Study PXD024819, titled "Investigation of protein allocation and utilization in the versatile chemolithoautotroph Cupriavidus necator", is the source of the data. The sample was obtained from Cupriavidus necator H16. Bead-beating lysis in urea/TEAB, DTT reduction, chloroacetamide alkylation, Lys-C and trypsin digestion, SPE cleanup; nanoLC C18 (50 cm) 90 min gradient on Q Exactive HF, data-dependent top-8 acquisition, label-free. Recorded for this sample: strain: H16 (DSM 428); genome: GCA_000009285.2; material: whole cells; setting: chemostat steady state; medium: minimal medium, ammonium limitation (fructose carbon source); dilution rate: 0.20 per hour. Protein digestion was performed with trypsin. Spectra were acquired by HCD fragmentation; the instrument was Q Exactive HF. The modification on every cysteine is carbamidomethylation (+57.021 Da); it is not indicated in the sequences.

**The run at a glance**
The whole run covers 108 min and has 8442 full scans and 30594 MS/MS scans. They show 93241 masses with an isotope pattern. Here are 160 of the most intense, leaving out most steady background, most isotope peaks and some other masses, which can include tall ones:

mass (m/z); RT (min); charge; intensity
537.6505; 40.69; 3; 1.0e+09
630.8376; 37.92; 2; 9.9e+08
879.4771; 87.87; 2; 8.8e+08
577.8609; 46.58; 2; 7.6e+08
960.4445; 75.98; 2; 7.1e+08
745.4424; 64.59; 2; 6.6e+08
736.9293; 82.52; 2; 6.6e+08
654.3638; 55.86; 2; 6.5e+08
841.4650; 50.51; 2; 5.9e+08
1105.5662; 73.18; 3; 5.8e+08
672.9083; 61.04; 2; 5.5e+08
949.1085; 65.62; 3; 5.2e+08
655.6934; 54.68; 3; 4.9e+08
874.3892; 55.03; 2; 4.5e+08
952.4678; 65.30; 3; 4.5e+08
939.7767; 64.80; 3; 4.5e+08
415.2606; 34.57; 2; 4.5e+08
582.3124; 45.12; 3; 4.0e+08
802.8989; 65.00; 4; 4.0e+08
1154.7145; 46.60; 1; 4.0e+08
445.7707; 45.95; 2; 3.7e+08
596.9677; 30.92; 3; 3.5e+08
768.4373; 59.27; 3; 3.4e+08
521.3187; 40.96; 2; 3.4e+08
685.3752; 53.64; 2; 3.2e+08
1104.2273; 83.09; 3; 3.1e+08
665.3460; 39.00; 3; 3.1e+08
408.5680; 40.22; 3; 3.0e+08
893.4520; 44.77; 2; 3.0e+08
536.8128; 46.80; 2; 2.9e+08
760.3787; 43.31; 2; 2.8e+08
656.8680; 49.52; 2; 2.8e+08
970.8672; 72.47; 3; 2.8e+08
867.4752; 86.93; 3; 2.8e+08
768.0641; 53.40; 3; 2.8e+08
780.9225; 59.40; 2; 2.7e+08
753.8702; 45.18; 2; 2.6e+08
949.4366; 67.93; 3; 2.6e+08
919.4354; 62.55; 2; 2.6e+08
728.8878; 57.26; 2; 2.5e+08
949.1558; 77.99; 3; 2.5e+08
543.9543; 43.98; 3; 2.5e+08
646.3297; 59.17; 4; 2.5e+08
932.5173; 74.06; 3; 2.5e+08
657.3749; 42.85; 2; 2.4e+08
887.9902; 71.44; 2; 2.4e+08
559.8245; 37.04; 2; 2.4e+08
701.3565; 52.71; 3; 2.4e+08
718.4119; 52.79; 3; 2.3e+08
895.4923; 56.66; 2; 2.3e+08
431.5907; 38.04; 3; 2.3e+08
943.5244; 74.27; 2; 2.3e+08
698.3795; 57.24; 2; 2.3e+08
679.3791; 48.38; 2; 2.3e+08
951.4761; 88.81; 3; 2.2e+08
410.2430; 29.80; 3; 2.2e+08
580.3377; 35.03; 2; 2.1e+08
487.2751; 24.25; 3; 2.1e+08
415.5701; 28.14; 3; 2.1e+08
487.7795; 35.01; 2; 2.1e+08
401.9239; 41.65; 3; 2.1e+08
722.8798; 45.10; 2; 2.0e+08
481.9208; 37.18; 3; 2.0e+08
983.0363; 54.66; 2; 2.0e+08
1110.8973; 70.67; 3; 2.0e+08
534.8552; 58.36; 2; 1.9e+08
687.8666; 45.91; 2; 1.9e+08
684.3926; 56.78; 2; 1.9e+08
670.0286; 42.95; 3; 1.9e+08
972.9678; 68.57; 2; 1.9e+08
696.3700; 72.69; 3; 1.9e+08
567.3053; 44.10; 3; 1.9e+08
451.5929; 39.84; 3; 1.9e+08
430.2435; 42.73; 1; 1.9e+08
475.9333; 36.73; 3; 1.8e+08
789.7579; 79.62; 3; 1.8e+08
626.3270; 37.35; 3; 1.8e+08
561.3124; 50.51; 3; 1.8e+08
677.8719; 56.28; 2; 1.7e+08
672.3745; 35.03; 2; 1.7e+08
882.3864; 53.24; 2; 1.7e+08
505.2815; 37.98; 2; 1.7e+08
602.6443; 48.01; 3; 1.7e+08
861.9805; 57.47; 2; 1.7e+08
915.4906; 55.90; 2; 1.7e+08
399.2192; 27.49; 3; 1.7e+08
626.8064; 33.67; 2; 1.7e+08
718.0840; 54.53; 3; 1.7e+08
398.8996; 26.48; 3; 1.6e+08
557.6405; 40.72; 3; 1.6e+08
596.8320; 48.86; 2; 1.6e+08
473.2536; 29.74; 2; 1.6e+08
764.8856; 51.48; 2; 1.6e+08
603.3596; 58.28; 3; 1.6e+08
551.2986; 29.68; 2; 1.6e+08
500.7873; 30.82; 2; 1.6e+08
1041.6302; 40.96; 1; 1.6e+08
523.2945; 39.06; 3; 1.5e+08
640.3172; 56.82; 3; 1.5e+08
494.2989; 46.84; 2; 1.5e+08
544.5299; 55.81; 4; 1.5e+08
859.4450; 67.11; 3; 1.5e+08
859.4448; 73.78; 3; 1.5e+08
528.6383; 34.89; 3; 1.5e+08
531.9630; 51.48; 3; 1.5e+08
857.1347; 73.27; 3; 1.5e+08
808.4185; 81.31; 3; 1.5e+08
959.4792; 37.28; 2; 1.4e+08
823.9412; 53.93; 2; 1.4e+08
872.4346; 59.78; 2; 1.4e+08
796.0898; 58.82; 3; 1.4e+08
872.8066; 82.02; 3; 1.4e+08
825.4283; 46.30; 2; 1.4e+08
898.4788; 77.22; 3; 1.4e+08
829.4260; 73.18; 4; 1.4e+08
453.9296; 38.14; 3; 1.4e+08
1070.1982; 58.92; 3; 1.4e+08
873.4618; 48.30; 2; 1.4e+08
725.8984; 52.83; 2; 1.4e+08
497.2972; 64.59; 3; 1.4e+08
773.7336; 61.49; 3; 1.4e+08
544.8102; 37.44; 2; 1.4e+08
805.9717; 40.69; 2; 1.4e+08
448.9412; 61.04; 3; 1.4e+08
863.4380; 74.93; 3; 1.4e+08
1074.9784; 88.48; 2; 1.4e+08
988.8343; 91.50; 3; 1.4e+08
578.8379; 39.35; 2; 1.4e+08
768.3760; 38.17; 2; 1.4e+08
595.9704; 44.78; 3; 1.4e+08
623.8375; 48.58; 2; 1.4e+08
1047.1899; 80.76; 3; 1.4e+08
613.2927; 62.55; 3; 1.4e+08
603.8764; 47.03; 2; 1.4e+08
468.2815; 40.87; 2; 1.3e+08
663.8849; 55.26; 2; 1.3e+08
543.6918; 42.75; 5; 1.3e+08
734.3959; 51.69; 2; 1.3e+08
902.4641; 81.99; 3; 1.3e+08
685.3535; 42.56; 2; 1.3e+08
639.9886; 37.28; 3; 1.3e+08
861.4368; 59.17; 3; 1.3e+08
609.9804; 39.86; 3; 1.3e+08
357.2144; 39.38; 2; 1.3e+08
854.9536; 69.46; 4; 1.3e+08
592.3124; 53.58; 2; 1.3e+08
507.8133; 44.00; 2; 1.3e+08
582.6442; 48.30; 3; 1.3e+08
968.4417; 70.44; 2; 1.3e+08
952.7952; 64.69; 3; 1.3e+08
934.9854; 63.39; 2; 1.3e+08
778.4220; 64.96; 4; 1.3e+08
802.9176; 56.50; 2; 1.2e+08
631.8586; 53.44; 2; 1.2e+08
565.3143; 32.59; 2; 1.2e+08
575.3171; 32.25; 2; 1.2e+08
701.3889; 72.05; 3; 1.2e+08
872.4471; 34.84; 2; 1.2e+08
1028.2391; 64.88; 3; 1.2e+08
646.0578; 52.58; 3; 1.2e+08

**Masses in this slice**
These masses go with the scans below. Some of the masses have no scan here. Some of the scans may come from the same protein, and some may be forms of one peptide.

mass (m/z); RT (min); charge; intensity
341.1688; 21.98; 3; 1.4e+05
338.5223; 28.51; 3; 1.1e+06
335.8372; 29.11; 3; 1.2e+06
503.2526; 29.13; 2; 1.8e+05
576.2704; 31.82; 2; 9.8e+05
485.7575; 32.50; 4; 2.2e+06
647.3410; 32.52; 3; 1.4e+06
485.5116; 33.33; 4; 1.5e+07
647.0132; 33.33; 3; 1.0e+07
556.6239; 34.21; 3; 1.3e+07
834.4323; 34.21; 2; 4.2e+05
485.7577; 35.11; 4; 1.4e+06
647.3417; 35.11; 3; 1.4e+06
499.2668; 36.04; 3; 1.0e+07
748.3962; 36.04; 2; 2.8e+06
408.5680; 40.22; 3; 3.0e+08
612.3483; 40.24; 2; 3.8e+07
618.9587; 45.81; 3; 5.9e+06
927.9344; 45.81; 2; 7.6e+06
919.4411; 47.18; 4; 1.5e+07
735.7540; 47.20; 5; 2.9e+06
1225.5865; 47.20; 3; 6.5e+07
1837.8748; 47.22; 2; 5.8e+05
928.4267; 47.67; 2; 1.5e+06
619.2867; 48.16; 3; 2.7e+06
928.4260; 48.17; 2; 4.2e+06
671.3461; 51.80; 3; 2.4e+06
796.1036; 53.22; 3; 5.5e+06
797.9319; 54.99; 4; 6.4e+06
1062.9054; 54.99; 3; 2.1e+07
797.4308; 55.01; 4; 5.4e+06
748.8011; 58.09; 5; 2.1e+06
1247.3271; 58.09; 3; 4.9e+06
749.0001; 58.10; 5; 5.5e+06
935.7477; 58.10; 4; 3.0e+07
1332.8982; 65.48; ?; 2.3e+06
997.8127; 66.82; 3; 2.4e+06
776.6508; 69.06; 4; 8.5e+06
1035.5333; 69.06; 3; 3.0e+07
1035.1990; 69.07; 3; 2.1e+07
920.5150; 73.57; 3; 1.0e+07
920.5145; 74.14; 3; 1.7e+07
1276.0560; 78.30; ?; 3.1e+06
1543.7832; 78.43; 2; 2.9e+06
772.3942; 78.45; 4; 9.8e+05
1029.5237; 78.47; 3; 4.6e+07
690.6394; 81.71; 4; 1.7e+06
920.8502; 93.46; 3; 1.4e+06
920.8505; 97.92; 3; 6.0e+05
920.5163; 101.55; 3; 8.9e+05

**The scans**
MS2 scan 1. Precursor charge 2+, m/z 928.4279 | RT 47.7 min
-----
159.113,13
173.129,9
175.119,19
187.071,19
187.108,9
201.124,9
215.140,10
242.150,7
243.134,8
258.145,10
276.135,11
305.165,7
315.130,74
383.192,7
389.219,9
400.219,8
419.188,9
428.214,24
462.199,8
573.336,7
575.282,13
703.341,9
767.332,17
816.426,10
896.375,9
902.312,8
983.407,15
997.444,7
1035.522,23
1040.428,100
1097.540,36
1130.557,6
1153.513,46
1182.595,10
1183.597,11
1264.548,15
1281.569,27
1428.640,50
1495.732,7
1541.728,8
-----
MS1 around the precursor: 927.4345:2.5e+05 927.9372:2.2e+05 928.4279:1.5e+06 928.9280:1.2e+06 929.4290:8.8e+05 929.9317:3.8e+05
Potential peptides:
  GEQIFQIGSESFNN(deam)ER (0.80)
  GEQIFQIGSESFN(deam)NER (0.10)
Localization is not certain.
Fragment ions, assuming the first:
175.119	y1
187.071	b2
242.150	QI internal
258.145	IGS internal
276.135	FQ internal
315.130	b3
389.219	QIF internal
400.219	a4
419.188	y3
428.214	b4
575.282	b5
703.341	b6
767.332	y6
816.426	b7
896.375	y7
983.407	y8
1040.428	y9
1153.513	y10
1264.548	y11-NH3
1281.569	y11
1428.640	y12
1541.728	y13

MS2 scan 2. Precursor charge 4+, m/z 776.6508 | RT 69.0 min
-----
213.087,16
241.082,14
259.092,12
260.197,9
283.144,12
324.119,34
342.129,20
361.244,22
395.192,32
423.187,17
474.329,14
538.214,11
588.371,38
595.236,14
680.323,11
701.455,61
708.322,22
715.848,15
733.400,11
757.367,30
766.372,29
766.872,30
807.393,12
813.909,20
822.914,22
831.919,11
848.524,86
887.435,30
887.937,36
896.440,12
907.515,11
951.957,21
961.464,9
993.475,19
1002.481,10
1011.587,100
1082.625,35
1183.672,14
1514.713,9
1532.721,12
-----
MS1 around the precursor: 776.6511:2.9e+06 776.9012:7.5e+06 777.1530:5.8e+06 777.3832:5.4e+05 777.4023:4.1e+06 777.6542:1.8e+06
Potential peptides:
  QPDVDGIVITHGTDTIEETAYFLNLTLK (0.90)
Fragment ions:
213.087	PD internal
241.082	EE-H2O internal
259.092	EE internal
260.197	y2
324.119	b3-NH3
361.244	y3
423.187	b4-NH3
474.329	y4
538.214	b5-NH3
588.371	y5
595.236	b6-NH3
701.455	y6
708.322	b7-NH3
715.848	b14-H2O++
766.372	b15-H2O++
766.872	b15-H2O++ isotope
807.393	b8-NH3
822.914	b16-H2O++
831.919	b16++
848.524	y7
887.435	b17-H2O++
887.937	b17-H2O++ isotope
896.440	b17++
951.957	b18-H2O++
1002.481	b19-H2O++
1011.587	y8
1082.625	y9
1183.672	y10
1532.721	b15-NH3

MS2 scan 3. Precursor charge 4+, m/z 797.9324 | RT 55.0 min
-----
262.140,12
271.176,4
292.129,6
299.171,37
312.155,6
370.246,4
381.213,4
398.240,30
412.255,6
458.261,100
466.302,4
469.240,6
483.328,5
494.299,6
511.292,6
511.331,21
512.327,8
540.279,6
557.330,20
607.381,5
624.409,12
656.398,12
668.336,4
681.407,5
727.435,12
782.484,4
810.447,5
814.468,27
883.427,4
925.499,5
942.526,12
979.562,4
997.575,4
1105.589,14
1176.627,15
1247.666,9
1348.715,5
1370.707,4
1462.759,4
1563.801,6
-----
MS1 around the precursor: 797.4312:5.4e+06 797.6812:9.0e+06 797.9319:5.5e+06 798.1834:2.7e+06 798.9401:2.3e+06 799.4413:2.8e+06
Potential peptides:
  ANIVIIGTGGTIAGAGASVTNTAAYQSAVVPVDK with an M+2 precursor (0.99)
Fragment ions:
262.140	y2
271.176	a3
292.129	YQ internal
299.171	b3
312.155	PVD internal
370.246	a4
381.213	b4-NH3
398.240	b4
458.261	y4
494.299	b5-NH3
557.330	y5
607.381	b6-NH3
624.409	b6
656.398	y6
727.435	y7
782.484	b8
814.468	y8
925.499	y9-NH3
942.526	y9
979.562	b11-H2O
997.575	b11
1105.589	y10
1176.627	y11
1247.666	y12
1348.715	y13
1462.759	y14
1563.801	y15

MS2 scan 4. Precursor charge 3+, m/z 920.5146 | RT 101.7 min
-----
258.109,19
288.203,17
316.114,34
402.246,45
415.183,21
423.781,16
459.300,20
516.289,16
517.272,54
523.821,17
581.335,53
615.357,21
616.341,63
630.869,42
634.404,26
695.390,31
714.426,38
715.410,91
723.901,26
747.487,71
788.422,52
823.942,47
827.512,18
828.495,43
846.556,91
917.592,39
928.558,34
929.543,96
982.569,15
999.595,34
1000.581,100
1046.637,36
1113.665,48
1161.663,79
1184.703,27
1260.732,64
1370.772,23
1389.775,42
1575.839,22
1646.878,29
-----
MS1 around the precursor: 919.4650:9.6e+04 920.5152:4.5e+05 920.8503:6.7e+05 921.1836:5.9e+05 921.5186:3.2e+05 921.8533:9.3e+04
Potential peptides:
  LEPYLLATAARNPHVADVLVEIAQR (0.55)
Fragment ions:
616.341	b5
715.410	y6
723.901	y13++
823.942	b15++
828.495	y7
1646.878	b15

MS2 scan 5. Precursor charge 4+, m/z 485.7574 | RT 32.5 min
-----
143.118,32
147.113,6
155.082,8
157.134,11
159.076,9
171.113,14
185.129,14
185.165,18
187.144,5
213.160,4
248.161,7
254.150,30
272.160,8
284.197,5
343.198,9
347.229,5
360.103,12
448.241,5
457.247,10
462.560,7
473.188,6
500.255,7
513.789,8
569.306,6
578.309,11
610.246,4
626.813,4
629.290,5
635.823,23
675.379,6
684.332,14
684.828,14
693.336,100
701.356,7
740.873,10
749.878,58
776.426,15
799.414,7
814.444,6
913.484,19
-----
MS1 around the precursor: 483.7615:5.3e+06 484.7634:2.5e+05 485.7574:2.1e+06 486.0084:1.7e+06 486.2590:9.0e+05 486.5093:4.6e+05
Potential peptides:
  GTLAVLN(deam)DEIHTGRDVTK (0.99)
Fragment ions:
143.118	AV-CO internal
147.113	y1
157.134	LA-CO internal
159.076	b2
171.113	AV internal
185.129	LA internal
185.165	VL-CO internal
213.160	VL internal
248.161	y2
254.150	b3-H2O
272.160	b3
284.197	LAV internal
343.198	b4
347.229	y3
360.103	N(deam)DE internal
448.241	y8-H2O++
457.247	y8++
462.560	y12+++
473.188	LN(deam)DE internal
500.255	y13+++
513.789	y9++
569.306	y10-H2O++
578.309	y10++
626.813	y11-H2O++
635.823	y11++
675.379	y6
684.332	y12-H2O++
684.828	y12-NH3++
693.336	y12++
740.873	y13-H2O++
749.878	y13++
776.426	y7
799.414	y14++
913.484	y8

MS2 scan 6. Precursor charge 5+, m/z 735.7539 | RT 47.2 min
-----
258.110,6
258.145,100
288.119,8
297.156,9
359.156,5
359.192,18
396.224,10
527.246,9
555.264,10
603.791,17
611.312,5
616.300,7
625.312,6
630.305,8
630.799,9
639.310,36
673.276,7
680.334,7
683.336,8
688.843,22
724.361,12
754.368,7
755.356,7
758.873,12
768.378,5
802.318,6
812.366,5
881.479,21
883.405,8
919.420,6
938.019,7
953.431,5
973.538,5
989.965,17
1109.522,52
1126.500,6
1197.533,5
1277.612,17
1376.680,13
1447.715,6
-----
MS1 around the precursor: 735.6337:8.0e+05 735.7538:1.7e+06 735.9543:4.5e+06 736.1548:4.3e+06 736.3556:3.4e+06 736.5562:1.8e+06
Potential peptides:
  GVTVITHGDDNPAVASISQPAGAVSEAAEGGEAAGETPAA (0.60)
Fragment ions:
258.110	AEG internal
258.145	b3
288.119	SEA internal
297.156	QPA internal
359.156	SEAA internal
359.192	y4
396.224	PAGAV internal
527.246	y6-H2O
555.264	b11++
603.791	b12++
630.305	b13-H2O++
630.799	b13-NH3++
639.310	b13++
680.334	b14-NH3++
688.843	b14++
724.361	b15++
758.873	b16-H2O++
1109.522	b11
1277.612	b13
1376.680	b14
1447.715	b15

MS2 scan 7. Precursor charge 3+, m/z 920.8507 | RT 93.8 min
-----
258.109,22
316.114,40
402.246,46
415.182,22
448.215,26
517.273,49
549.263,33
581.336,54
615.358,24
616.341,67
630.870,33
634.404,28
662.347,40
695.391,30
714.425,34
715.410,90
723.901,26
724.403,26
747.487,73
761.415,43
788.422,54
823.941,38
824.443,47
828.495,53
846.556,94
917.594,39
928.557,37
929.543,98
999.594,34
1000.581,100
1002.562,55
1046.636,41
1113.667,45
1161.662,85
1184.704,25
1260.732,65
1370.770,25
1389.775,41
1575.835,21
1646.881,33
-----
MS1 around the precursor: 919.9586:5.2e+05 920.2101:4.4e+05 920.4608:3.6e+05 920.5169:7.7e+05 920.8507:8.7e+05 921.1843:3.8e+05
Potential peptides:
  LEPYLLATAARNPHVADVLVEIAQR with an M+1 precursor (0.50)
Fragment ions:
616.341	b5
715.410	y6
723.901	y13++
724.403	y13++ isotope
823.941	b15++
824.443	b15++ isotope
828.495	y7
1646.881	b15

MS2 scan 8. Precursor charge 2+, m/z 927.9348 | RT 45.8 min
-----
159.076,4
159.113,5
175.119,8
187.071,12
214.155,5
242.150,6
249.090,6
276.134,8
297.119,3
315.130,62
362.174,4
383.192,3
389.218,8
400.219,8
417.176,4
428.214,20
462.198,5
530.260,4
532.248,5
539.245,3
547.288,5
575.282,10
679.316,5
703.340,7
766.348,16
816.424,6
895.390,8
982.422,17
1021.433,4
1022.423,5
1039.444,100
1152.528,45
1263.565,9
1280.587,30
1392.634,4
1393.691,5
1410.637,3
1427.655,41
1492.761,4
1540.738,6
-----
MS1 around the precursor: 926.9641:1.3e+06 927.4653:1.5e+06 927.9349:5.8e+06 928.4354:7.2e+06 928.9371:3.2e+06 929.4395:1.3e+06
Potential peptides:
  GEQIFQIGSESFNNER (0.99)
Fragment ions:
159.076	a2
175.119	y1
187.071	b2
214.155	QI-CO internal
242.150	QI internal
276.134	FQ internal
297.119	b3-H2O
315.130	b3
389.218	QIF internal
400.219	a4
428.214	b4
532.248	y4
547.288	a5
575.282	b5
679.316	y5
703.340	b6
766.348	y6
816.424	b7
895.390	y7
982.422	y8
1021.433	y9-H2O
1022.423	y9-NH3
1039.444	y9
1152.528	y10
1263.565	y11-NH3
1280.587	y11
1410.637	y12-NH3
1427.655	y12
1540.738	y13

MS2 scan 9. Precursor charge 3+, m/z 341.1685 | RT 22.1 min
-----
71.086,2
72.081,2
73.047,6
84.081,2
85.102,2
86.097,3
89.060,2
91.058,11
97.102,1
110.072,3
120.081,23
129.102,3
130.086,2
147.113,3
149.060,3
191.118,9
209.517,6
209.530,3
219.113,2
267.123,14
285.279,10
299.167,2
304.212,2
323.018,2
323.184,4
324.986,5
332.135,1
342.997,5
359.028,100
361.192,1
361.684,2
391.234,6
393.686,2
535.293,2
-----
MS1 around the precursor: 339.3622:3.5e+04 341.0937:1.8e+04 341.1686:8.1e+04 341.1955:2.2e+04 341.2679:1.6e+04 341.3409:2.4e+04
Potential peptides:
  AFQM(ox)HPFK (0.30)
Fragment ions:
84.081	imm(K-NH3)
110.072	imm(H)
120.081	imm(F)
129.102	y1-H2O
130.086	y1-NH3
147.113	y1
191.118	a2
219.113	b2
391.234	y3
393.686	y6-NH3++

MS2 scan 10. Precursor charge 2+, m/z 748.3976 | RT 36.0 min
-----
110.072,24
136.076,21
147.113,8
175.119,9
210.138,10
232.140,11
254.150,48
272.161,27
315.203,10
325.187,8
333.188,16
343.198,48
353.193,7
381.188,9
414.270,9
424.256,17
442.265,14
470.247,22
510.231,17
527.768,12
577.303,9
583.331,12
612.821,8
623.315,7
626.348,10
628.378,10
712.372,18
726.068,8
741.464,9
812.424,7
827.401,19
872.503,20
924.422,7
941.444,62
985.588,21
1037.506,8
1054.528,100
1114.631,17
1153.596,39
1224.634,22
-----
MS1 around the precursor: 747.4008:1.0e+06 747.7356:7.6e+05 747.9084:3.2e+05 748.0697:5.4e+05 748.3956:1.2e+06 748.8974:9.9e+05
Relative to scan 5, the neutral mass is about 444.22 Da lighter. Recurring here: scan 5's b3 and b4. Shifted by that mass, divided by the ion's charge: scan 5's y13++ to 527.768 (y9++ here), y14++ to 577.303 (y10++ here).
Potential peptides:
  GTLAVLNDEIHTGR (0.99)
Fragment ions:
110.072	imm(H)
175.119	y1
232.140	y2
254.150	b3-H2O
272.161	b3
315.203	a4
325.187	b4-H2O
333.188	y3
343.198	b4
414.270	a5
424.256	b5-H2O
442.265	b5
470.247	y4
527.768	y9++
577.303	y10++
583.331	y5
612.821	y11++
712.372	y6
827.401	y7
924.422	y8-NH3
941.444	y8
1037.506	y9-NH3
1054.528	y9
1153.596	y10
1224.634	y11

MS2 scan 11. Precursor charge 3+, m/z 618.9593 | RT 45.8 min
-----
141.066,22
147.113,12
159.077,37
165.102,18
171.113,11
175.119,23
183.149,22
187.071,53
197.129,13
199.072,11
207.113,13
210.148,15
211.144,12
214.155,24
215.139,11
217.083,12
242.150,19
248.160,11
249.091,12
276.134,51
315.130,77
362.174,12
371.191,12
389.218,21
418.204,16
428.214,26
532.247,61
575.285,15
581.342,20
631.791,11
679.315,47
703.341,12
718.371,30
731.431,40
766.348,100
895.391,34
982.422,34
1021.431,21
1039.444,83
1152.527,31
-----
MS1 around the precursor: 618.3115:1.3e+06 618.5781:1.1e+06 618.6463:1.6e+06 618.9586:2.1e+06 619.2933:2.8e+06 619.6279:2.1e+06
The same neutral mass as scan 8, at another charge and at about the same time. The peaks in common include that scan's y1, y4, y5, y6, y7, y8, y9 and y10.
Potential peptides:
  GEQIFQIGSESFNNER (0.99)
Fragment ions:
159.077	a2
171.113	IG internal
175.119	y1
187.071	b2
199.072	SE-H2O internal
214.155	QI-CO internal
217.083	SE internal
242.150	QI internal
276.134	FQ internal
315.130	b3
371.191	EQI internal
389.218	QIF internal
418.204	y3
428.214	b4
532.247	y4
575.285	b5
631.791	y11-H2O++
679.315	y5
703.341	b6
766.348	y6
895.391	y7
982.422	y8
1021.431	y9-H2O
1039.444	y9
1152.527	y10

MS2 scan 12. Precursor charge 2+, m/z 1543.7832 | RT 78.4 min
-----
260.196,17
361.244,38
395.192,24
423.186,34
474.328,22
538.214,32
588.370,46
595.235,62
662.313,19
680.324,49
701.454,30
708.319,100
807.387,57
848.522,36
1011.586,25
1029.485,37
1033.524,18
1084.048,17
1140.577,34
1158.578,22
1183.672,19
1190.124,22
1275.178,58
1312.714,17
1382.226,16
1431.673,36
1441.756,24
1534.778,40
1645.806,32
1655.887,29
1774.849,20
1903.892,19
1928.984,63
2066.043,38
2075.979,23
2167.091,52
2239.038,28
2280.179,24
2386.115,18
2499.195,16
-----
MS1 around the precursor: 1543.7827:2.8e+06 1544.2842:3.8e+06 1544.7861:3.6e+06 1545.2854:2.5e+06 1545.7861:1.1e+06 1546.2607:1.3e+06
Against scan 2, the neutral mass is about 17.02 Da lighter. Shared peaks include scan 2's y2, y3, y4, y5, y6, y7, y8 and y10.
Potential peptides:
  (pyro)-QPDVDGIVITHGTDTIEETAYFLNLTLK (0.99)
Fragment ions:
260.196	y2
361.244	y3
395.192	a4
423.186	b4
474.328	y4
538.214	b5
588.370	y5
595.235	b6
680.324	a7
701.454	y6
708.319	b7
807.387	b8
848.522	y7
1011.586	y8
1029.485	b20-H2O++
1033.524	y18++
1084.048	y19++
1158.578	b11
1183.672	y10
1190.124	y21++
1275.178	y23++
1312.714	y11
1382.226	y25++
1431.673	b14
1441.756	y12
1534.778	precursor-H2O++
1645.806	b16
1655.887	y14
1774.849	b17
1903.892	b18
1928.984	y17
2066.043	y18
2075.979	b20
2167.091	y19
2239.038	b21
2280.179	y20
2386.115	b22
2499.195	b23

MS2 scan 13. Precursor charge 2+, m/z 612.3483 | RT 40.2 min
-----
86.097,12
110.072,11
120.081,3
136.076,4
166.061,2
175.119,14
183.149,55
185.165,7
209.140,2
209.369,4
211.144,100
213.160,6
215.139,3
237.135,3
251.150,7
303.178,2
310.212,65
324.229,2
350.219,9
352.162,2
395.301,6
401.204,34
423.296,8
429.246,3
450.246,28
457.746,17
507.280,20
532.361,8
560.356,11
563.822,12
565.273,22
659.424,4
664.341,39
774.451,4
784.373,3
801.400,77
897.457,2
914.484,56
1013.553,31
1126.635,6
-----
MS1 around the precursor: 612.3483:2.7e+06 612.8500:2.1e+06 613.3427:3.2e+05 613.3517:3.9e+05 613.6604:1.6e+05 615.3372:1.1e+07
Potential peptides:
  PLVLHVDFQR (0.99)
Fragment ions:
86.097	imm(L/I)
110.072	imm(H)
120.081	imm(F)
175.119	y1
183.149	a2
185.165	LV-CO internal
209.140	HV-CO internal
211.144	b2
213.160	LV internal
237.135	HV internal
251.150	LH internal
303.178	y2
310.212	b3
350.219	VLH internal
352.162	HVD internal
395.301	a4
401.204	y6++
423.296	b4
450.246	y3
457.746	y7++
507.280	y8++
532.361	a5
560.356	b5
563.822	y9++
565.273	y4
659.424	b6
664.341	y5
774.451	b7
784.373	y6-NH3
801.400	y6
897.457	y7-NH3
914.484	y7
1013.553	y8
1126.635	y9

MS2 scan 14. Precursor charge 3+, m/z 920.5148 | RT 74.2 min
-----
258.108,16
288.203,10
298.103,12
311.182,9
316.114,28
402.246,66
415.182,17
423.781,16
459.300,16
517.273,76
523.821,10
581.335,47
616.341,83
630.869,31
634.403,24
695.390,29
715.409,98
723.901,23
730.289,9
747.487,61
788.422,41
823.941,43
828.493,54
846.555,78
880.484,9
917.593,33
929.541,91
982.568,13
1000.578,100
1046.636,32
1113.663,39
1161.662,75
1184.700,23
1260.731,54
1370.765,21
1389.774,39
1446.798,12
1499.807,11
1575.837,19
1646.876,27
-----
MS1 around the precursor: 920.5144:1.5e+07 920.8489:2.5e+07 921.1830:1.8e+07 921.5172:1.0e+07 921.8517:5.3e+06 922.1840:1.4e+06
Potential peptides:
  LEPYLLATAARNPHVADVLVEIAQR (0.45)
Fragment ions:
616.341	b5
715.409	y6
723.901	y13++
823.941	b15++
828.493	y7
1446.798	y13
1646.876	b15

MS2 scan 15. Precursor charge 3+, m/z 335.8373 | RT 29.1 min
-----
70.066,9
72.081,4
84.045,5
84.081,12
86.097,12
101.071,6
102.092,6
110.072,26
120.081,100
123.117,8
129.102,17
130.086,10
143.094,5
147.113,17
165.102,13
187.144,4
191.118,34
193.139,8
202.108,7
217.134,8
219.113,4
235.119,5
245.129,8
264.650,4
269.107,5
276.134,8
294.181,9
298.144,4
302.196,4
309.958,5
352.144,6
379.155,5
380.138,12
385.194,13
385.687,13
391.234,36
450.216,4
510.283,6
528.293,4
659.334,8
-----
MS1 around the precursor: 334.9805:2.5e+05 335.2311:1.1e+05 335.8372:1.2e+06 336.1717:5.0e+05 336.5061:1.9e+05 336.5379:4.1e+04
Potential peptides:
  AFQMHPFK (0.99)
Fragment ions:
70.066	imm(P)
84.045	imm(Q-NH3)
84.081	imm(K-NH3)
101.071	imm(Q)
110.072	imm(H)
120.081	imm(F)
129.102	y1-H2O
130.086	y1-NH3
147.113	y1
191.118	a2
217.134	PF-CO internal
219.113	b2
235.119	HP internal
245.129	PF internal
264.650	y4++
269.107	MH internal
276.134	FQ internal
294.181	y2
385.687	y6-NH3++
391.234	y3
510.283	y4-H2O
528.293	y4
659.334	y5

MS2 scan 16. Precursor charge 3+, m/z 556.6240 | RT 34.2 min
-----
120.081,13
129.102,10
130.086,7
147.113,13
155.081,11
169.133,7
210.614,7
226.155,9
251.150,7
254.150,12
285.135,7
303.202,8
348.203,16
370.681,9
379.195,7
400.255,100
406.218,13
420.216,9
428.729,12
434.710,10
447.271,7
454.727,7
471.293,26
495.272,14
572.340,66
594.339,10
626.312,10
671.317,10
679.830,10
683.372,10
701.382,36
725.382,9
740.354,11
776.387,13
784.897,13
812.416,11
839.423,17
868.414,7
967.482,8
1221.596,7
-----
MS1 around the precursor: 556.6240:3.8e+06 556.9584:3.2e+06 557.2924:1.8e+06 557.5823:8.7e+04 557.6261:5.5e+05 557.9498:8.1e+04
Potential peptides:
  VPLHFMNQETAPGVK (0.99)
Fragment ions:
120.081	imm(F)
129.102	y1-H2O
130.086	y1-NH3
147.113	y1
155.081	PG internal
169.133	a2
251.150	LH internal
254.150	PGV internal
285.135	HF internal
303.202	y3
348.203	PLH internal
400.255	y4
406.218	y8-H2O++
420.216	b7++
447.271	b4
471.293	y5
495.272	PLHF internal
572.340	y6
594.339	b5
626.312	PLHFM internal
671.317	y12-NH3++
679.830	y12++
683.372	y7-H2O
701.382	y7
725.382	b6
740.354	PLHFMN internal
776.387	y14-NH3++
784.897	y14++
812.416	y8-NH3
839.423	b7
967.482	b8
1221.596	y11

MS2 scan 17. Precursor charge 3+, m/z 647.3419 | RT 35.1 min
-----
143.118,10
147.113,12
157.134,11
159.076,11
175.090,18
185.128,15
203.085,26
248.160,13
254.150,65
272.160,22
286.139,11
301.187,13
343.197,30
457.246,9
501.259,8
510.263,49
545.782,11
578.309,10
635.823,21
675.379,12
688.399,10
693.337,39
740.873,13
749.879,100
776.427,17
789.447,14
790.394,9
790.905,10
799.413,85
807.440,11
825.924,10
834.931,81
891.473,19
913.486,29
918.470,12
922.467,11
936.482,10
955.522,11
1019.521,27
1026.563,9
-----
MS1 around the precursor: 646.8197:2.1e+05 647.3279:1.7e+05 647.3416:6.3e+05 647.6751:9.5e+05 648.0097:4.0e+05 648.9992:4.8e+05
The same neutral mass as scan 5, at another charge, but 3 min later. Recurring here: scan 5's y7, y8, y8++, y10++, y11++, y12++, y13++ and y14++.
Potential peptides:
  GTLAVLN(deam)DEIHTGRDVTK (0.99)
Fragment ions:
147.113	y1
157.134	LA-CO internal
159.076	b2
185.128	LA internal
248.160	y2
254.150	b3-H2O
272.160	b3
343.197	b4
457.246	y8++
578.309	y10++
635.823	y11++
675.379	y6
693.337	y12++
740.873	y13-H2O++
749.879	y13++
776.427	y7
790.905	y14-NH3++
799.413	y14++
825.924	y15-H2O++
834.931	y15++
891.473	y16++
913.486	y8
1026.563	y9

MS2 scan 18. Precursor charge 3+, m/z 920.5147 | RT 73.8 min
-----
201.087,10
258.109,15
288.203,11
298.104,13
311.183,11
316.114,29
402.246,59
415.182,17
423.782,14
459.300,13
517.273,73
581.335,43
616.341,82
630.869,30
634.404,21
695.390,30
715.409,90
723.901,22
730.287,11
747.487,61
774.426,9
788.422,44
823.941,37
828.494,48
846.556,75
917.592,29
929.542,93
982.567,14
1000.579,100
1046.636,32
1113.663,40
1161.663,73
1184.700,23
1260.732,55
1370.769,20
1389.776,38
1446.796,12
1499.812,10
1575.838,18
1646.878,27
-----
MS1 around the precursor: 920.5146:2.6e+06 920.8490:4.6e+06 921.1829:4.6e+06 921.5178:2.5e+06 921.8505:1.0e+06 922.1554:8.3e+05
Potential peptides:
  LEPYLLATAARNPHVADVLVEIAQR (0.55)
Fragment ions:
616.341	b5
715.409	y6
723.901	y13++
774.426	b14++
823.941	b15++
828.494	y7
1446.796	y13
1646.878	b15

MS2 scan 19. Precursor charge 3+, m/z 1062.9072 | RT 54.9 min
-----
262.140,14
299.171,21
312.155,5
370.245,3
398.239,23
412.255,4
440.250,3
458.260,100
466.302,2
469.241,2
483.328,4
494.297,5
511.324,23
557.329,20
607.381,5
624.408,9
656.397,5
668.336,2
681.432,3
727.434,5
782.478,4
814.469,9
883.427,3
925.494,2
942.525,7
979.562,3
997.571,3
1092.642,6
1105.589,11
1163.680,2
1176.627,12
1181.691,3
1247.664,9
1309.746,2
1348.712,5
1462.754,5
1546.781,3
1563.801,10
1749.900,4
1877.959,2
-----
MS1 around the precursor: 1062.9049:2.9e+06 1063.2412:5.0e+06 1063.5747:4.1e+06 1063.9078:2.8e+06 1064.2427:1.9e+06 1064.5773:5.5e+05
Potential peptides:
  ANIVIIGTGGTIAGAGASVTNTAAYQSAVVPVDK (0.99)
Fragment ions:
262.140	y2
299.171	b3
312.155	PVD internal
370.245	a4
398.239	b4
440.250	y4-H2O
458.260	y4
483.328	a5
494.297	b5-NH3
511.324	b5
557.329	y5
607.381	b6-NH3
624.408	b6
656.397	y6
681.432	b7
727.434	y7
782.478	b8
814.469	y8
925.494	y9-NH3
942.525	y9
979.562	b11-H2O
997.571	b11
1092.642	b12-H2O
1105.589	y10
1163.680	b13-H2O
1176.627	y11
1181.691	b13
1247.664	y12
1309.746	b15
1348.712	y13
1462.754	y14
1546.781	y15-NH3
1563.801	y15
1749.900	y17
1877.959	y19

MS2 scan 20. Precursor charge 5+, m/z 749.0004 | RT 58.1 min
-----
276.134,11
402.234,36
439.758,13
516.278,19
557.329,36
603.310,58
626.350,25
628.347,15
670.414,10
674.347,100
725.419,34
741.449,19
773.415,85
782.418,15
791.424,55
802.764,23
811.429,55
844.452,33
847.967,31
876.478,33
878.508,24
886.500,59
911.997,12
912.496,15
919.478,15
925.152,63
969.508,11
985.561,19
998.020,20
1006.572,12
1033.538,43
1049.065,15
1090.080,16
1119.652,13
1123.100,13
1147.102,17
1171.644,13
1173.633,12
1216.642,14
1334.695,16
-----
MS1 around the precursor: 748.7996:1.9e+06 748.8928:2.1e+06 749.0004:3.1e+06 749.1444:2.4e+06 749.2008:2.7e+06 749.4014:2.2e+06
Potential peptides:
  SDKPVVVVGSMRPGTALGADGALNLYDAVLVASNPASK with an M+1 precursor (0.99)
Fragment ions:
402.234	y4
516.278	y5
603.310	y6
626.350	b6
628.347	b12++
674.347	y7
725.419	b7
773.415	y8
782.418	b16-H2O++
791.424	b16++
802.764	b25+++
847.967	b17++
876.478	b18++
886.500	y9
911.997	b19++
912.496	b19++ isotope
969.508	b20++
985.561	y10
998.020	b21++
1033.538	b22++
1090.080	b23++
1147.102	b24++
1334.695	y13

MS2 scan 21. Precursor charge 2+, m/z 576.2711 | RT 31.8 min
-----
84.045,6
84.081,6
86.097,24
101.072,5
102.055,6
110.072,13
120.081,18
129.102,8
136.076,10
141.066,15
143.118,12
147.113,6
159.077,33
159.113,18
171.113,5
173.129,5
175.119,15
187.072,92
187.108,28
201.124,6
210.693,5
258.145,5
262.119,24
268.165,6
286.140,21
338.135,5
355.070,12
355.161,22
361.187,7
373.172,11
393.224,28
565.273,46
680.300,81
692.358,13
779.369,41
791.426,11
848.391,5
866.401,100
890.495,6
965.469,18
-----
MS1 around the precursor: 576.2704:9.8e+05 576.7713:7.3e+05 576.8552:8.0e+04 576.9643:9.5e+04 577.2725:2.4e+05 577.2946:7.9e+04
Potential peptides:
  SVDGIAAM(ox)SER (0.40)
Fragment ions:
84.045	imm(E-H2O)
86.097	imm(L/I)
102.055	imm(E)
159.113	a2
175.119	y1
187.108	b2
286.140	DGI internal
680.300	y6
848.391	b9

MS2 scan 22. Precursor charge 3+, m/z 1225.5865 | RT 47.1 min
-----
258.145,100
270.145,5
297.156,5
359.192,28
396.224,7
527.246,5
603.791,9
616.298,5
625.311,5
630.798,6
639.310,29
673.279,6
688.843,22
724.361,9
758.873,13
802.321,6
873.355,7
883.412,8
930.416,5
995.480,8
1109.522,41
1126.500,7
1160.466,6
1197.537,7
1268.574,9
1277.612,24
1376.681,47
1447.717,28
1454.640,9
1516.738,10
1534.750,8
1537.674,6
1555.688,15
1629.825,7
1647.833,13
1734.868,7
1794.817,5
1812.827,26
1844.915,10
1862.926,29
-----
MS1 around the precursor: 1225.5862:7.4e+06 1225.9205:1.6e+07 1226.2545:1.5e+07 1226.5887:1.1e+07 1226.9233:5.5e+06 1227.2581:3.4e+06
Potential peptides:
  GVTVITHGDDNPAVASISQPAGAVSEAAEGGEAAGETPAA (0.90)
Fragment ions:
258.145	b3
270.145	TPA internal
297.156	QPA internal
359.192	y4
396.224	PAGAV internal
527.246	y6-H2O
603.791	b12++
616.298	y7
630.798	b13-NH3++
639.310	b13++
688.843	b14++
724.361	b15++
758.873	b16-H2O++
930.416	y11
995.480	b10
1109.522	b11
1277.612	b13
1376.681	b14
1447.717	b15
1516.738	b16-H2O
1534.750	b16
1629.825	b17-H2O
1647.833	b17
1734.868	b18
1794.817	y21-H2O
1812.827	y21
1844.915	b19-H2O
1862.926	b19

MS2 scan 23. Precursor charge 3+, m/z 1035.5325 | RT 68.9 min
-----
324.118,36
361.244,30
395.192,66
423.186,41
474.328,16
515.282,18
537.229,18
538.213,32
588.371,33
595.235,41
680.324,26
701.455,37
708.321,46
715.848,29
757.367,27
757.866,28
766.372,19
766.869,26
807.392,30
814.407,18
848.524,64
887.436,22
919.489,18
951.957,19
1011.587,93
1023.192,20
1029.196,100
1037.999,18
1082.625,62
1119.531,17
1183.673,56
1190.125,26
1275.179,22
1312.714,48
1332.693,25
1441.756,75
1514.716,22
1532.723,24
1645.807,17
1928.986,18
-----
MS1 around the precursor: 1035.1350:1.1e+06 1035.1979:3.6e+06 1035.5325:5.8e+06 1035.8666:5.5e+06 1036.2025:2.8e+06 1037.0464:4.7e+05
Potential peptides:
  QPDVDGIVITHGTDTIEETAYFLNLTLK with an M+1 precursor (0.98)
Fragment ions:
324.118	b3-NH3
361.244	y3
423.186	b4-NH3
474.328	y4
537.229	b5-H2O
538.213	b5-NH3
588.371	y5
595.235	b6-NH3
701.455	y6
708.321	b7-NH3
715.848	b14-H2O++
766.372	b15-H2O++
766.869	b15-NH3++
807.392	b8-NH3
848.524	y7
887.436	b17-H2O++
919.489	b9-H2O
951.957	b18-H2O++
1011.587	y8
1029.196	precursor-H2O+++
1037.999	b20-H2O++
1082.625	y9
1119.531	b21-H2O++
1183.673	y10
1190.125	y21++
1275.179	y23++
1312.714	y11
1332.693	y24++
1441.756	y12
1532.723	b15-NH3
1645.807	b16-NH3
1928.986	y17

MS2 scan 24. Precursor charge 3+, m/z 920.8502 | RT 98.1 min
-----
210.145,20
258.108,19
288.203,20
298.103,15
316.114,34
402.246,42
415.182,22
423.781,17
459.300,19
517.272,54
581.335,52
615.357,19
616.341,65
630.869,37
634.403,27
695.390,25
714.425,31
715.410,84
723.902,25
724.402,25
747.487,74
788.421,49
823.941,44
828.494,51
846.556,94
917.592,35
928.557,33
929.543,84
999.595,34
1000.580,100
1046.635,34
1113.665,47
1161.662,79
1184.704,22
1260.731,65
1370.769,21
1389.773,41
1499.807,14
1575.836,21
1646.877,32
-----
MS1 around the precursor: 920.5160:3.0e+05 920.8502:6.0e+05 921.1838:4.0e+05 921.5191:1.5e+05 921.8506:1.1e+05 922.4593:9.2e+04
Potential peptides:
  LEPYLLATAARNPHVADVLVEIAQR with an M+1 precursor (0.50)
Fragment ions:
616.341	b5
715.410	y6
723.902	y13++
724.402	y13++ isotope
823.941	b15++
828.494	y7
1646.877	b15

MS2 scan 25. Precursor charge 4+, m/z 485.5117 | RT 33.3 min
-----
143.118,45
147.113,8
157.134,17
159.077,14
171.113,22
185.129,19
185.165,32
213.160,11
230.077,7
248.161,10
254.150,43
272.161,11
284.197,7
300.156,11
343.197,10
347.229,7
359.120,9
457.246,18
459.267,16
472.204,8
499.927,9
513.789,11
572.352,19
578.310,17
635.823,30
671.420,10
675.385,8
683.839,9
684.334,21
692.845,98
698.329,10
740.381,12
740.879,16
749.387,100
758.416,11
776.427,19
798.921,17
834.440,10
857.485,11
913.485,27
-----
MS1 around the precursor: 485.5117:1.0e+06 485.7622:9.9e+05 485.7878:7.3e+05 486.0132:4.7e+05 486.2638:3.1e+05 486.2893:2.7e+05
Against scan 5, this peptide measures about 0.98 Da lighter. Recurring here: that scan's y3, y6, y7, y8, y8++, y9++, y10++ and y11++. Shifted by that mass, divided by the ion's charge: that scan's y12++ to 692.845, y13++ to 749.387, y13+++ to 499.927, y14++ to 798.921.
Potential peptides:
  GTLAVLNDEIHTGRDVTK (0.99)
Fragment ions:
143.118	AV-CO internal
147.113	y1
157.134	LA-CO internal
159.077	b2
171.113	AV internal
185.129	LA internal
185.165	VL-CO internal
213.160	VL internal
230.077	ND internal
248.161	y2
254.150	b3-H2O
272.161	b3
284.197	LAV internal
343.197	b4
347.229	y3
359.120	NDE internal
457.246	y8++
472.204	LNDE internal
499.927	y13+++
513.789	y9++
578.310	y10++
635.823	y11++
675.385	y6
683.839	y12-H2O++
684.334	y12-NH3++
692.845	y12++
740.381	y13-H2O++
740.879	y13-NH3++
749.387	y13++
758.416	y7-H2O
776.427	y7
798.921	y14++
834.440	y15++
913.485	y8

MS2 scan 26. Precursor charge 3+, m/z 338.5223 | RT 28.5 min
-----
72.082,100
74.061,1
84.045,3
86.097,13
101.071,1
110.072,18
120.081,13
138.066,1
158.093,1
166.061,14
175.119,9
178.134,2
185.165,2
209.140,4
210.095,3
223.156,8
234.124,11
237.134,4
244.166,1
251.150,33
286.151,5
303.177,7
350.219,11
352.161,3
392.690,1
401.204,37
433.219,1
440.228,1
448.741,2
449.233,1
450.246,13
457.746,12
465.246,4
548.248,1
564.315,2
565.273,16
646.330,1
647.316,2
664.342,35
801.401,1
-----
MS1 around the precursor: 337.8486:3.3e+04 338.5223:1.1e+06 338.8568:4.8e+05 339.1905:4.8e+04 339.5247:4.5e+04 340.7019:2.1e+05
Relative to scan 13, this peptide measures about 210.14 Da lighter. Recurring here: scan 13's y1, y2, y3, y4, y5, y6, y6++ and y7++. Shifted by that mass: that scan's b5 to 350.219 (b3 here), b7 to 564.315 (b5 here).
Potential peptides:
  VLHVDFQR (0.99)
Fragment ions:
72.082	imm(V)
84.045	imm(Q-NH3)
86.097	imm(L/I)
101.071	imm(Q)
110.072	imm(H)
120.081	imm(F)
158.093	y1-NH3
175.119	y1
185.165	a2
209.140	HV-CO internal
223.156	LH-CO internal
237.134	HV internal
251.150	LH internal
286.151	y2-NH3
303.177	y2
350.219	b3
352.161	HVD internal
392.690	y6-NH3++
401.204	y6++
433.219	y3-NH3
448.741	y7-H2O++
449.233	y7-NH3++
450.246	y3
457.746	y7++
465.246	LHVD internal
548.248	y4-NH3
564.315	b5
565.273	y4
646.330	y5-H2O
647.316	y5-NH3
664.342	y5
801.401	y6

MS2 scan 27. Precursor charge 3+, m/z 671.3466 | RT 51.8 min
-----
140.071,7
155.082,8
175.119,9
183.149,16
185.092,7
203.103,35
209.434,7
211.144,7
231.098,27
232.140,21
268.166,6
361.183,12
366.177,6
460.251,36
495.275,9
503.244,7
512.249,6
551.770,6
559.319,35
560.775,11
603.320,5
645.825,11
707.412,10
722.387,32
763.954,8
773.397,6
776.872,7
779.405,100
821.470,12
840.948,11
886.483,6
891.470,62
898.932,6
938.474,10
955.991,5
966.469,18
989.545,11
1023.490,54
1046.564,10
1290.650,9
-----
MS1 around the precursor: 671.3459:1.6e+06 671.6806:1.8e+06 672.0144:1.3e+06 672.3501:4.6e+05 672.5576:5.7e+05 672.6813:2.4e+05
Potential peptides:
  TETFRSPFGPLGYVVEGR (0.99)
Fragment ions:
155.082	GP internal
175.119	y1
183.149	PL-CO internal
185.092	SP internal
203.103	a2
211.144	PL internal
231.098	b2
232.140	y2
268.166	GPL internal
361.183	y3
460.251	y4
495.275	y9++
503.244	b9-H2O++
512.249	b9++
551.770	b10-H2O++
559.319	y5
560.775	b10++
645.825	b12++
722.387	y6
779.405	y7
840.948	y15++
891.470	y16++
938.474	a8
955.991	y17++
966.469	b8
989.545	y9
1023.490	b9
1046.564	y10
1290.650	b12

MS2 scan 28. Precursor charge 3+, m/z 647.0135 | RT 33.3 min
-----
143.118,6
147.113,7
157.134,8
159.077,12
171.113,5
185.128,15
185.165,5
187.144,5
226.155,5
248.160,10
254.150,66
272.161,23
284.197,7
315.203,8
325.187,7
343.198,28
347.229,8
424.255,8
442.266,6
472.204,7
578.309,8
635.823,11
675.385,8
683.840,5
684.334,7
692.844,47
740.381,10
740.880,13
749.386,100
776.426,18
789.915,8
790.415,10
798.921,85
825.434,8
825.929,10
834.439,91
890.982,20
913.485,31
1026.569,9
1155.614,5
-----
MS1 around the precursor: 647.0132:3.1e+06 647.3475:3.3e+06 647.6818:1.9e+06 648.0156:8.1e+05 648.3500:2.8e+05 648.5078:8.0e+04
Same neutral mass as scan 25, at another charge and at about the same time. Recurring here: that scan's y7, y8, y10++, y11++, y12++, y13++, y14++ and y15++.
Potential peptides:
  GTLAVLNDEIHTGRDVTK (0.99)
Fragment ions:
143.118	AV-CO internal
147.113	y1
157.134	LA-CO internal
159.077	b2
171.113	AV internal
185.128	LA internal
248.160	y2
254.150	b3-H2O
272.161	b3
284.197	LAV internal
315.203	a4
325.187	b4-H2O
343.198	b4
347.229	y3
424.255	b5-H2O
442.266	b5
472.204	LNDE internal
578.309	y10++
635.823	y11++
675.385	y6
683.840	y12-H2O++
684.334	y12-NH3++
692.844	y12++
740.381	y13-H2O++
740.880	y13-NH3++
749.386	y13++
776.426	y7
789.915	y14-H2O++
790.415	y14-NH3++
798.921	y14++
825.434	y15-H2O++
825.929	y15-NH3++
834.439	y15++
890.982	y16++
913.485	y8
1026.569	y9
1155.614	y10

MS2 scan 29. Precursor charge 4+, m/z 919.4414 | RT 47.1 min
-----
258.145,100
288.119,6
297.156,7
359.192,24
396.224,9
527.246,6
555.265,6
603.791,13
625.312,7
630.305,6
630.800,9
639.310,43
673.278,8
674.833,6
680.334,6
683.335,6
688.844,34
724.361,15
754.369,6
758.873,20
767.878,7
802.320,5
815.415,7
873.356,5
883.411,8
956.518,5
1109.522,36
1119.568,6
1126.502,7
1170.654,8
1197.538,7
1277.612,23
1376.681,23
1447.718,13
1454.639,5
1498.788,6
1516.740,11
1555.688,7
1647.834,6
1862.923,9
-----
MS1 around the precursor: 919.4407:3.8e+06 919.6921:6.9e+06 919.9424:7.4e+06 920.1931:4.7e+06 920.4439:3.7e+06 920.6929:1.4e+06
The same neutral mass as scan 22, at another charge and at about the same time. Shared peaks include that scan's b13++, b14, b14++, b15, b15++, b17, b19 and y4.
Potential peptides:
  GVTVITHGDDNPAVASISQPAGAVSEAAEGGEAAGETPAA (0.90)
Fragment ions:
258.145	b3
288.119	SEA internal
297.156	QPA internal
359.192	y4
396.224	PAGAV internal
527.246	y6-H2O
555.265	b11++
603.791	b12++
630.305	b13-H2O++
630.800	b13-NH3++
639.310	b13++
680.334	b14-NH3++
688.844	b14++
724.361	b15++
758.873	b16-H2O++
767.878	b16++
815.415	b17-H2O++
1109.522	b11
1277.612	b13
1376.681	b14
1447.718	b15
1516.740	b16-H2O
1647.834	b17
1862.923	b19

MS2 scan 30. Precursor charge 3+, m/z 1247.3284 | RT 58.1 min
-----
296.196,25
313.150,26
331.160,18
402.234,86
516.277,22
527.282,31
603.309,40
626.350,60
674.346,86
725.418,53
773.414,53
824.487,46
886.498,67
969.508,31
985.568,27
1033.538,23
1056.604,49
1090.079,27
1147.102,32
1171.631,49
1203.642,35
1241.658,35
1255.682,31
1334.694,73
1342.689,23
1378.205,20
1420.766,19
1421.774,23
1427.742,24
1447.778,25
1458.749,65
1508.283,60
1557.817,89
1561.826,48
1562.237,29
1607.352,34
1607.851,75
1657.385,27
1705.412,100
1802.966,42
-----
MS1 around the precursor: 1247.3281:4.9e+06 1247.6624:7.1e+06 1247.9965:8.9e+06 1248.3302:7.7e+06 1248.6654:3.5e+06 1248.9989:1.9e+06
Potential peptides:
  SDKPVVVVGSMRPGTALGADGALNLYDAVLVASNPASK (0.99)
Fragment ions:
296.196	PVV internal
313.150	b3-H2O
331.160	b3
402.234	y4
516.277	y5
527.282	b5
603.309	y6
626.350	b6
674.346	y7
725.418	b7
773.414	y8
824.487	b8
886.498	y9
969.508	b20++
985.568	y10
1033.538	b22++
1056.604	y11
1090.079	b23++
1147.102	b24++
1171.631	y12
1203.642	b25++
1241.658	precursor-NH3+++
1255.682	b12
1334.694	y13
1342.689	b27++
1378.205	b28++
1427.742	b29++
1447.778	y14
1458.749	y30++
1508.283	y31++
1557.817	y32++
1561.826	y15
1607.352	y33++
1607.851	y33++ isotope
1705.412	y35++
1802.966	y18

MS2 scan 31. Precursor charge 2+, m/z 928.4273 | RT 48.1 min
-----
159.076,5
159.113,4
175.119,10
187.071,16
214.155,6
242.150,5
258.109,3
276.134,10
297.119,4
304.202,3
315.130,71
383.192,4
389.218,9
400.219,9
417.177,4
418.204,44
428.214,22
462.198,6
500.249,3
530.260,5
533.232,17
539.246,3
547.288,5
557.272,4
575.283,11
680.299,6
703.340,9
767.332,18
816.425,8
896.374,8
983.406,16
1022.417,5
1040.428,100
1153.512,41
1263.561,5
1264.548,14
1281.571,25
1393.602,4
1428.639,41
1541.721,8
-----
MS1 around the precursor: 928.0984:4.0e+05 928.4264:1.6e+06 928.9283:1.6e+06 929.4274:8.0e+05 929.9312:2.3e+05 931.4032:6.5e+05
Relative to scan 11, this peptide measures about 0.98 Da heavier. The peaks in common include that scan's b2, b3, b4, b5, b6, y1 and y3. Shifted by that mass: scan 11's y4 to 533.232, y5 to 680.299, y6 to 767.332, y7 to 896.374, y8 to 983.406.
Potential peptides:
  GEQIFQIGSESFN(deam)NER (0.98)
Fragment ions:
159.076	a2
175.119	y1
187.071	b2
214.155	QI-CO internal
242.150	QI internal
258.109	EQ internal
276.134	FQ internal
297.119	b3-H2O
315.130	b3
389.218	QIF internal
400.219	a4
418.204	y3
428.214	b4
533.232	y4
547.288	a5
557.272	b5-H2O
575.283	b5
680.299	y5
703.340	b6
767.332	y6
816.425	b7
896.374	y7
983.406	y8
1022.417	y9-H2O
1040.428	y9
1153.512	y10
1263.561	y11-H2O
1264.548	y11-NH3
1281.571	y11
1428.639	y12
1541.721	y13

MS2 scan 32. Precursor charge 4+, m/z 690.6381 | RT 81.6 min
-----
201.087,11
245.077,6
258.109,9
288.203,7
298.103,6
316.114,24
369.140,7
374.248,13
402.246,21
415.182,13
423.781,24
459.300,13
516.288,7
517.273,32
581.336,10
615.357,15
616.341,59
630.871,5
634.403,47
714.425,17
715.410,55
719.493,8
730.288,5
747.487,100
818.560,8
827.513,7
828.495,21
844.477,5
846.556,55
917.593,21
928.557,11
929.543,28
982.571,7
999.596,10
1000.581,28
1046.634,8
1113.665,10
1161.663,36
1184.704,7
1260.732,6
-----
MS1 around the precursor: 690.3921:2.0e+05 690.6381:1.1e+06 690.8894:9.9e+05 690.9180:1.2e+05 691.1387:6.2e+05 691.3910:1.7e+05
Potential peptides:
  LEPYLLATAARNPHVADVLVEIAQR (0.60)
Fragment ions:
616.341	b5
715.410	y6
828.495	y7

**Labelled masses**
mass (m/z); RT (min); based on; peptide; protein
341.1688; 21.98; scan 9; AFQM(ox)HPFK (only a guess); rplY, if the peptide is right
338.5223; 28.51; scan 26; VLHVDFQR; rplY
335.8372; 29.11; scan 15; AFQMHPFK; rplY
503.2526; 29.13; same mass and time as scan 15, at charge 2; AFQMHPFK; rplY
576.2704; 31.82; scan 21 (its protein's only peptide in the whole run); SVDGIAAM(ox)SER (only a guess); Uncharacterized protein (A0A367PCG1), if the peptide is right (rests on one peptide)
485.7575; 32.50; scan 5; GTLAVLN(deam)DEIHTGRDVTK; ansA
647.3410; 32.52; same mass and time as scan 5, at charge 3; GTLAVLN(deam)DEIHTGRDVTK; ansA
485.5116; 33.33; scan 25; GTLAVLNDEIHTGRDVTK; ansA
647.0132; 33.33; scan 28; GTLAVLNDEIHTGRDVTK; ansA
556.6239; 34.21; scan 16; VPLHFMNQETAPGVK; rplY
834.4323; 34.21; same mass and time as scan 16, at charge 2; VPLHFMNQETAPGVK; rplY
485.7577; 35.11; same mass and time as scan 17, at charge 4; GTLAVLN(deam)DEIHTGRDVTK; ansA
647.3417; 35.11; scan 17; GTLAVLN(deam)DEIHTGRDVTK; ansA
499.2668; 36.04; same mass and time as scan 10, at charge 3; GTLAVLNDEIHTGR; ansA
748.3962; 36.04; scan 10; GTLAVLNDEIHTGR; ansA
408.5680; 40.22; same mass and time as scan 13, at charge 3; PLVLHVDFQR; rplY
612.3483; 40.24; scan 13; PLVLHVDFQR; rplY
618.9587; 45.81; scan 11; GEQIFQIGSESFNNER; ansA
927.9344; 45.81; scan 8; GEQIFQIGSESFNNER; ansA
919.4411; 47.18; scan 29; GVTVITHGDDNPAVASISQPAGAVSEAAEGGEAAGETPAA; rplY
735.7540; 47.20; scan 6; GVTVITHGDDNPAVASISQPAGAVSEAAEGGEAAGETPAA (uncertain); rplY, if the peptide is right
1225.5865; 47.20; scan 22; GVTVITHGDDNPAVASISQPAGAVSEAAEGGEAAGETPAA; rplY
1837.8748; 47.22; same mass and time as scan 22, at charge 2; GVTVITHGDDNPAVASISQPAGAVSEAAEGGEAAGETPAA; rplY
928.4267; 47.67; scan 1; GEQIFQIGSESFNN(deam)ER (site uncertain); ansA
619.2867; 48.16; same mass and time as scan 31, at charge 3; GEQIFQIGSESFN(deam)NER; ansA
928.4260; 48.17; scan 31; GEQIFQIGSESFN(deam)NER; ansA
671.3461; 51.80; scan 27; TETFRSPFGPLGYVVEGR; ansA
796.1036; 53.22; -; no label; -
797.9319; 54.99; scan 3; ANIVIIGTGGTIAGAGASVTNTAAYQSAVVPVDK with an M+2 precursor; ansA
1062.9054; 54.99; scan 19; ANIVIIGTGGTIAGAGASVTNTAAYQSAVVPVDK; ansA
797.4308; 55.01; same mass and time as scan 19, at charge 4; ANIVIIGTGGTIAGAGASVTNTAAYQSAVVPVDK; ansA
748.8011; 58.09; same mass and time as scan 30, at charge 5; SDKPVVVVGSMRPGTALGADGALNLYDAVLVASNPASK; ansA
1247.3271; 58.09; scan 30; SDKPVVVVGSMRPGTALGADGALNLYDAVLVASNPASK; ansA
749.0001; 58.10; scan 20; SDKPVVVVGSMRPGTALGADGALNLYDAVLVASNPASK with an M+1 precursor; ansA
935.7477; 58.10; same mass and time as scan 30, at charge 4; SDKPVVVVGSMRPGTALGADGALNLYDAVLVASNPASK; ansA
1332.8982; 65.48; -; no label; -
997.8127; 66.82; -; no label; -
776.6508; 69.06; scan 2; QPDVDGIVITHGTDTIEETAYFLNLTLK; ansA
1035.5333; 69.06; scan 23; QPDVDGIVITHGTDTIEETAYFLNLTLK with an M+1 precursor; ansA
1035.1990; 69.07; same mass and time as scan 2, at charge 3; QPDVDGIVITHGTDTIEETAYFLNLTLK; ansA
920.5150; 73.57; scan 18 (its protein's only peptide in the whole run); LEPYLLATAARNPHVADVLVEIAQR (uncertain); Aminoglycoside phosphotransferase family protein (A0A367PM94), if the peptide is right (rests on one peptide)
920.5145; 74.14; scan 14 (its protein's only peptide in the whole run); LEPYLLATAARNPHVADVLVEIAQR (only a guess); Aminoglycoside phosphotransferase family protein (A0A367PM94), if the peptide is right (rests on one peptide)
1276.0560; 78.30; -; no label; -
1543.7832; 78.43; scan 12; (pyro)-QPDVDGIVITHGTDTIEETAYFLNLTLK; ansA
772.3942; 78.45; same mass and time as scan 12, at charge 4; (pyro)-QPDVDGIVITHGTDTIEETAYFLNLTLK; ansA
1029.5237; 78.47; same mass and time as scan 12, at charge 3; (pyro)-QPDVDGIVITHGTDTIEETAYFLNLTLK; ansA
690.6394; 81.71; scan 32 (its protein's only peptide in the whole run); LEPYLLATAARNPHVADVLVEIAQR (uncertain); Aminoglycoside phosphotransferase family protein (A0A367PM94), if the peptide is right (rests on one peptide)
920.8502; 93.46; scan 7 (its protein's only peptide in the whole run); LEPYLLATAARNPHVADVLVEIAQR with an M+1 precursor (only a guess); Aminoglycoside phosphotransferase family protein (A0A367PM94), if the peptide is right (rests on one peptide)
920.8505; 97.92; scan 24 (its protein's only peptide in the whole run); LEPYLLATAARNPHVADVLVEIAQR with an M+1 precursor (uncertain); Aminoglycoside phosphotransferase family protein (A0A367PM94), if the peptide is right (rests on one peptide)
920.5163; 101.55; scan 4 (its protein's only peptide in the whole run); LEPYLLATAARNPHVADVLVEIAQR (uncertain); Aminoglycoside phosphotransferase family protein (A0A367PM94), if the peptide is right (rests on one peptide)

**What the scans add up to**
- Scans 1, 2, 3, 5, 8, 10, 11, 12, 17, 19, 20, 23, 25, 27, 28, 30 and 31: 7 peptides of Asparaginase (ansA, Q0KAG0). These scans cover residues 48-81, 97-112, 126-191, 194-211 and 217-234 of its 374 residues.
- Scans 13, 15, 16, 22, 26 and 29: 5 peptides of Large ribosomal subunit protein bL25 (rplY, Q0KEP9). These scans cover residues 75-92, 103-117 and 166-205 of its 205 residues. Scans 6 and 9 may belong here too.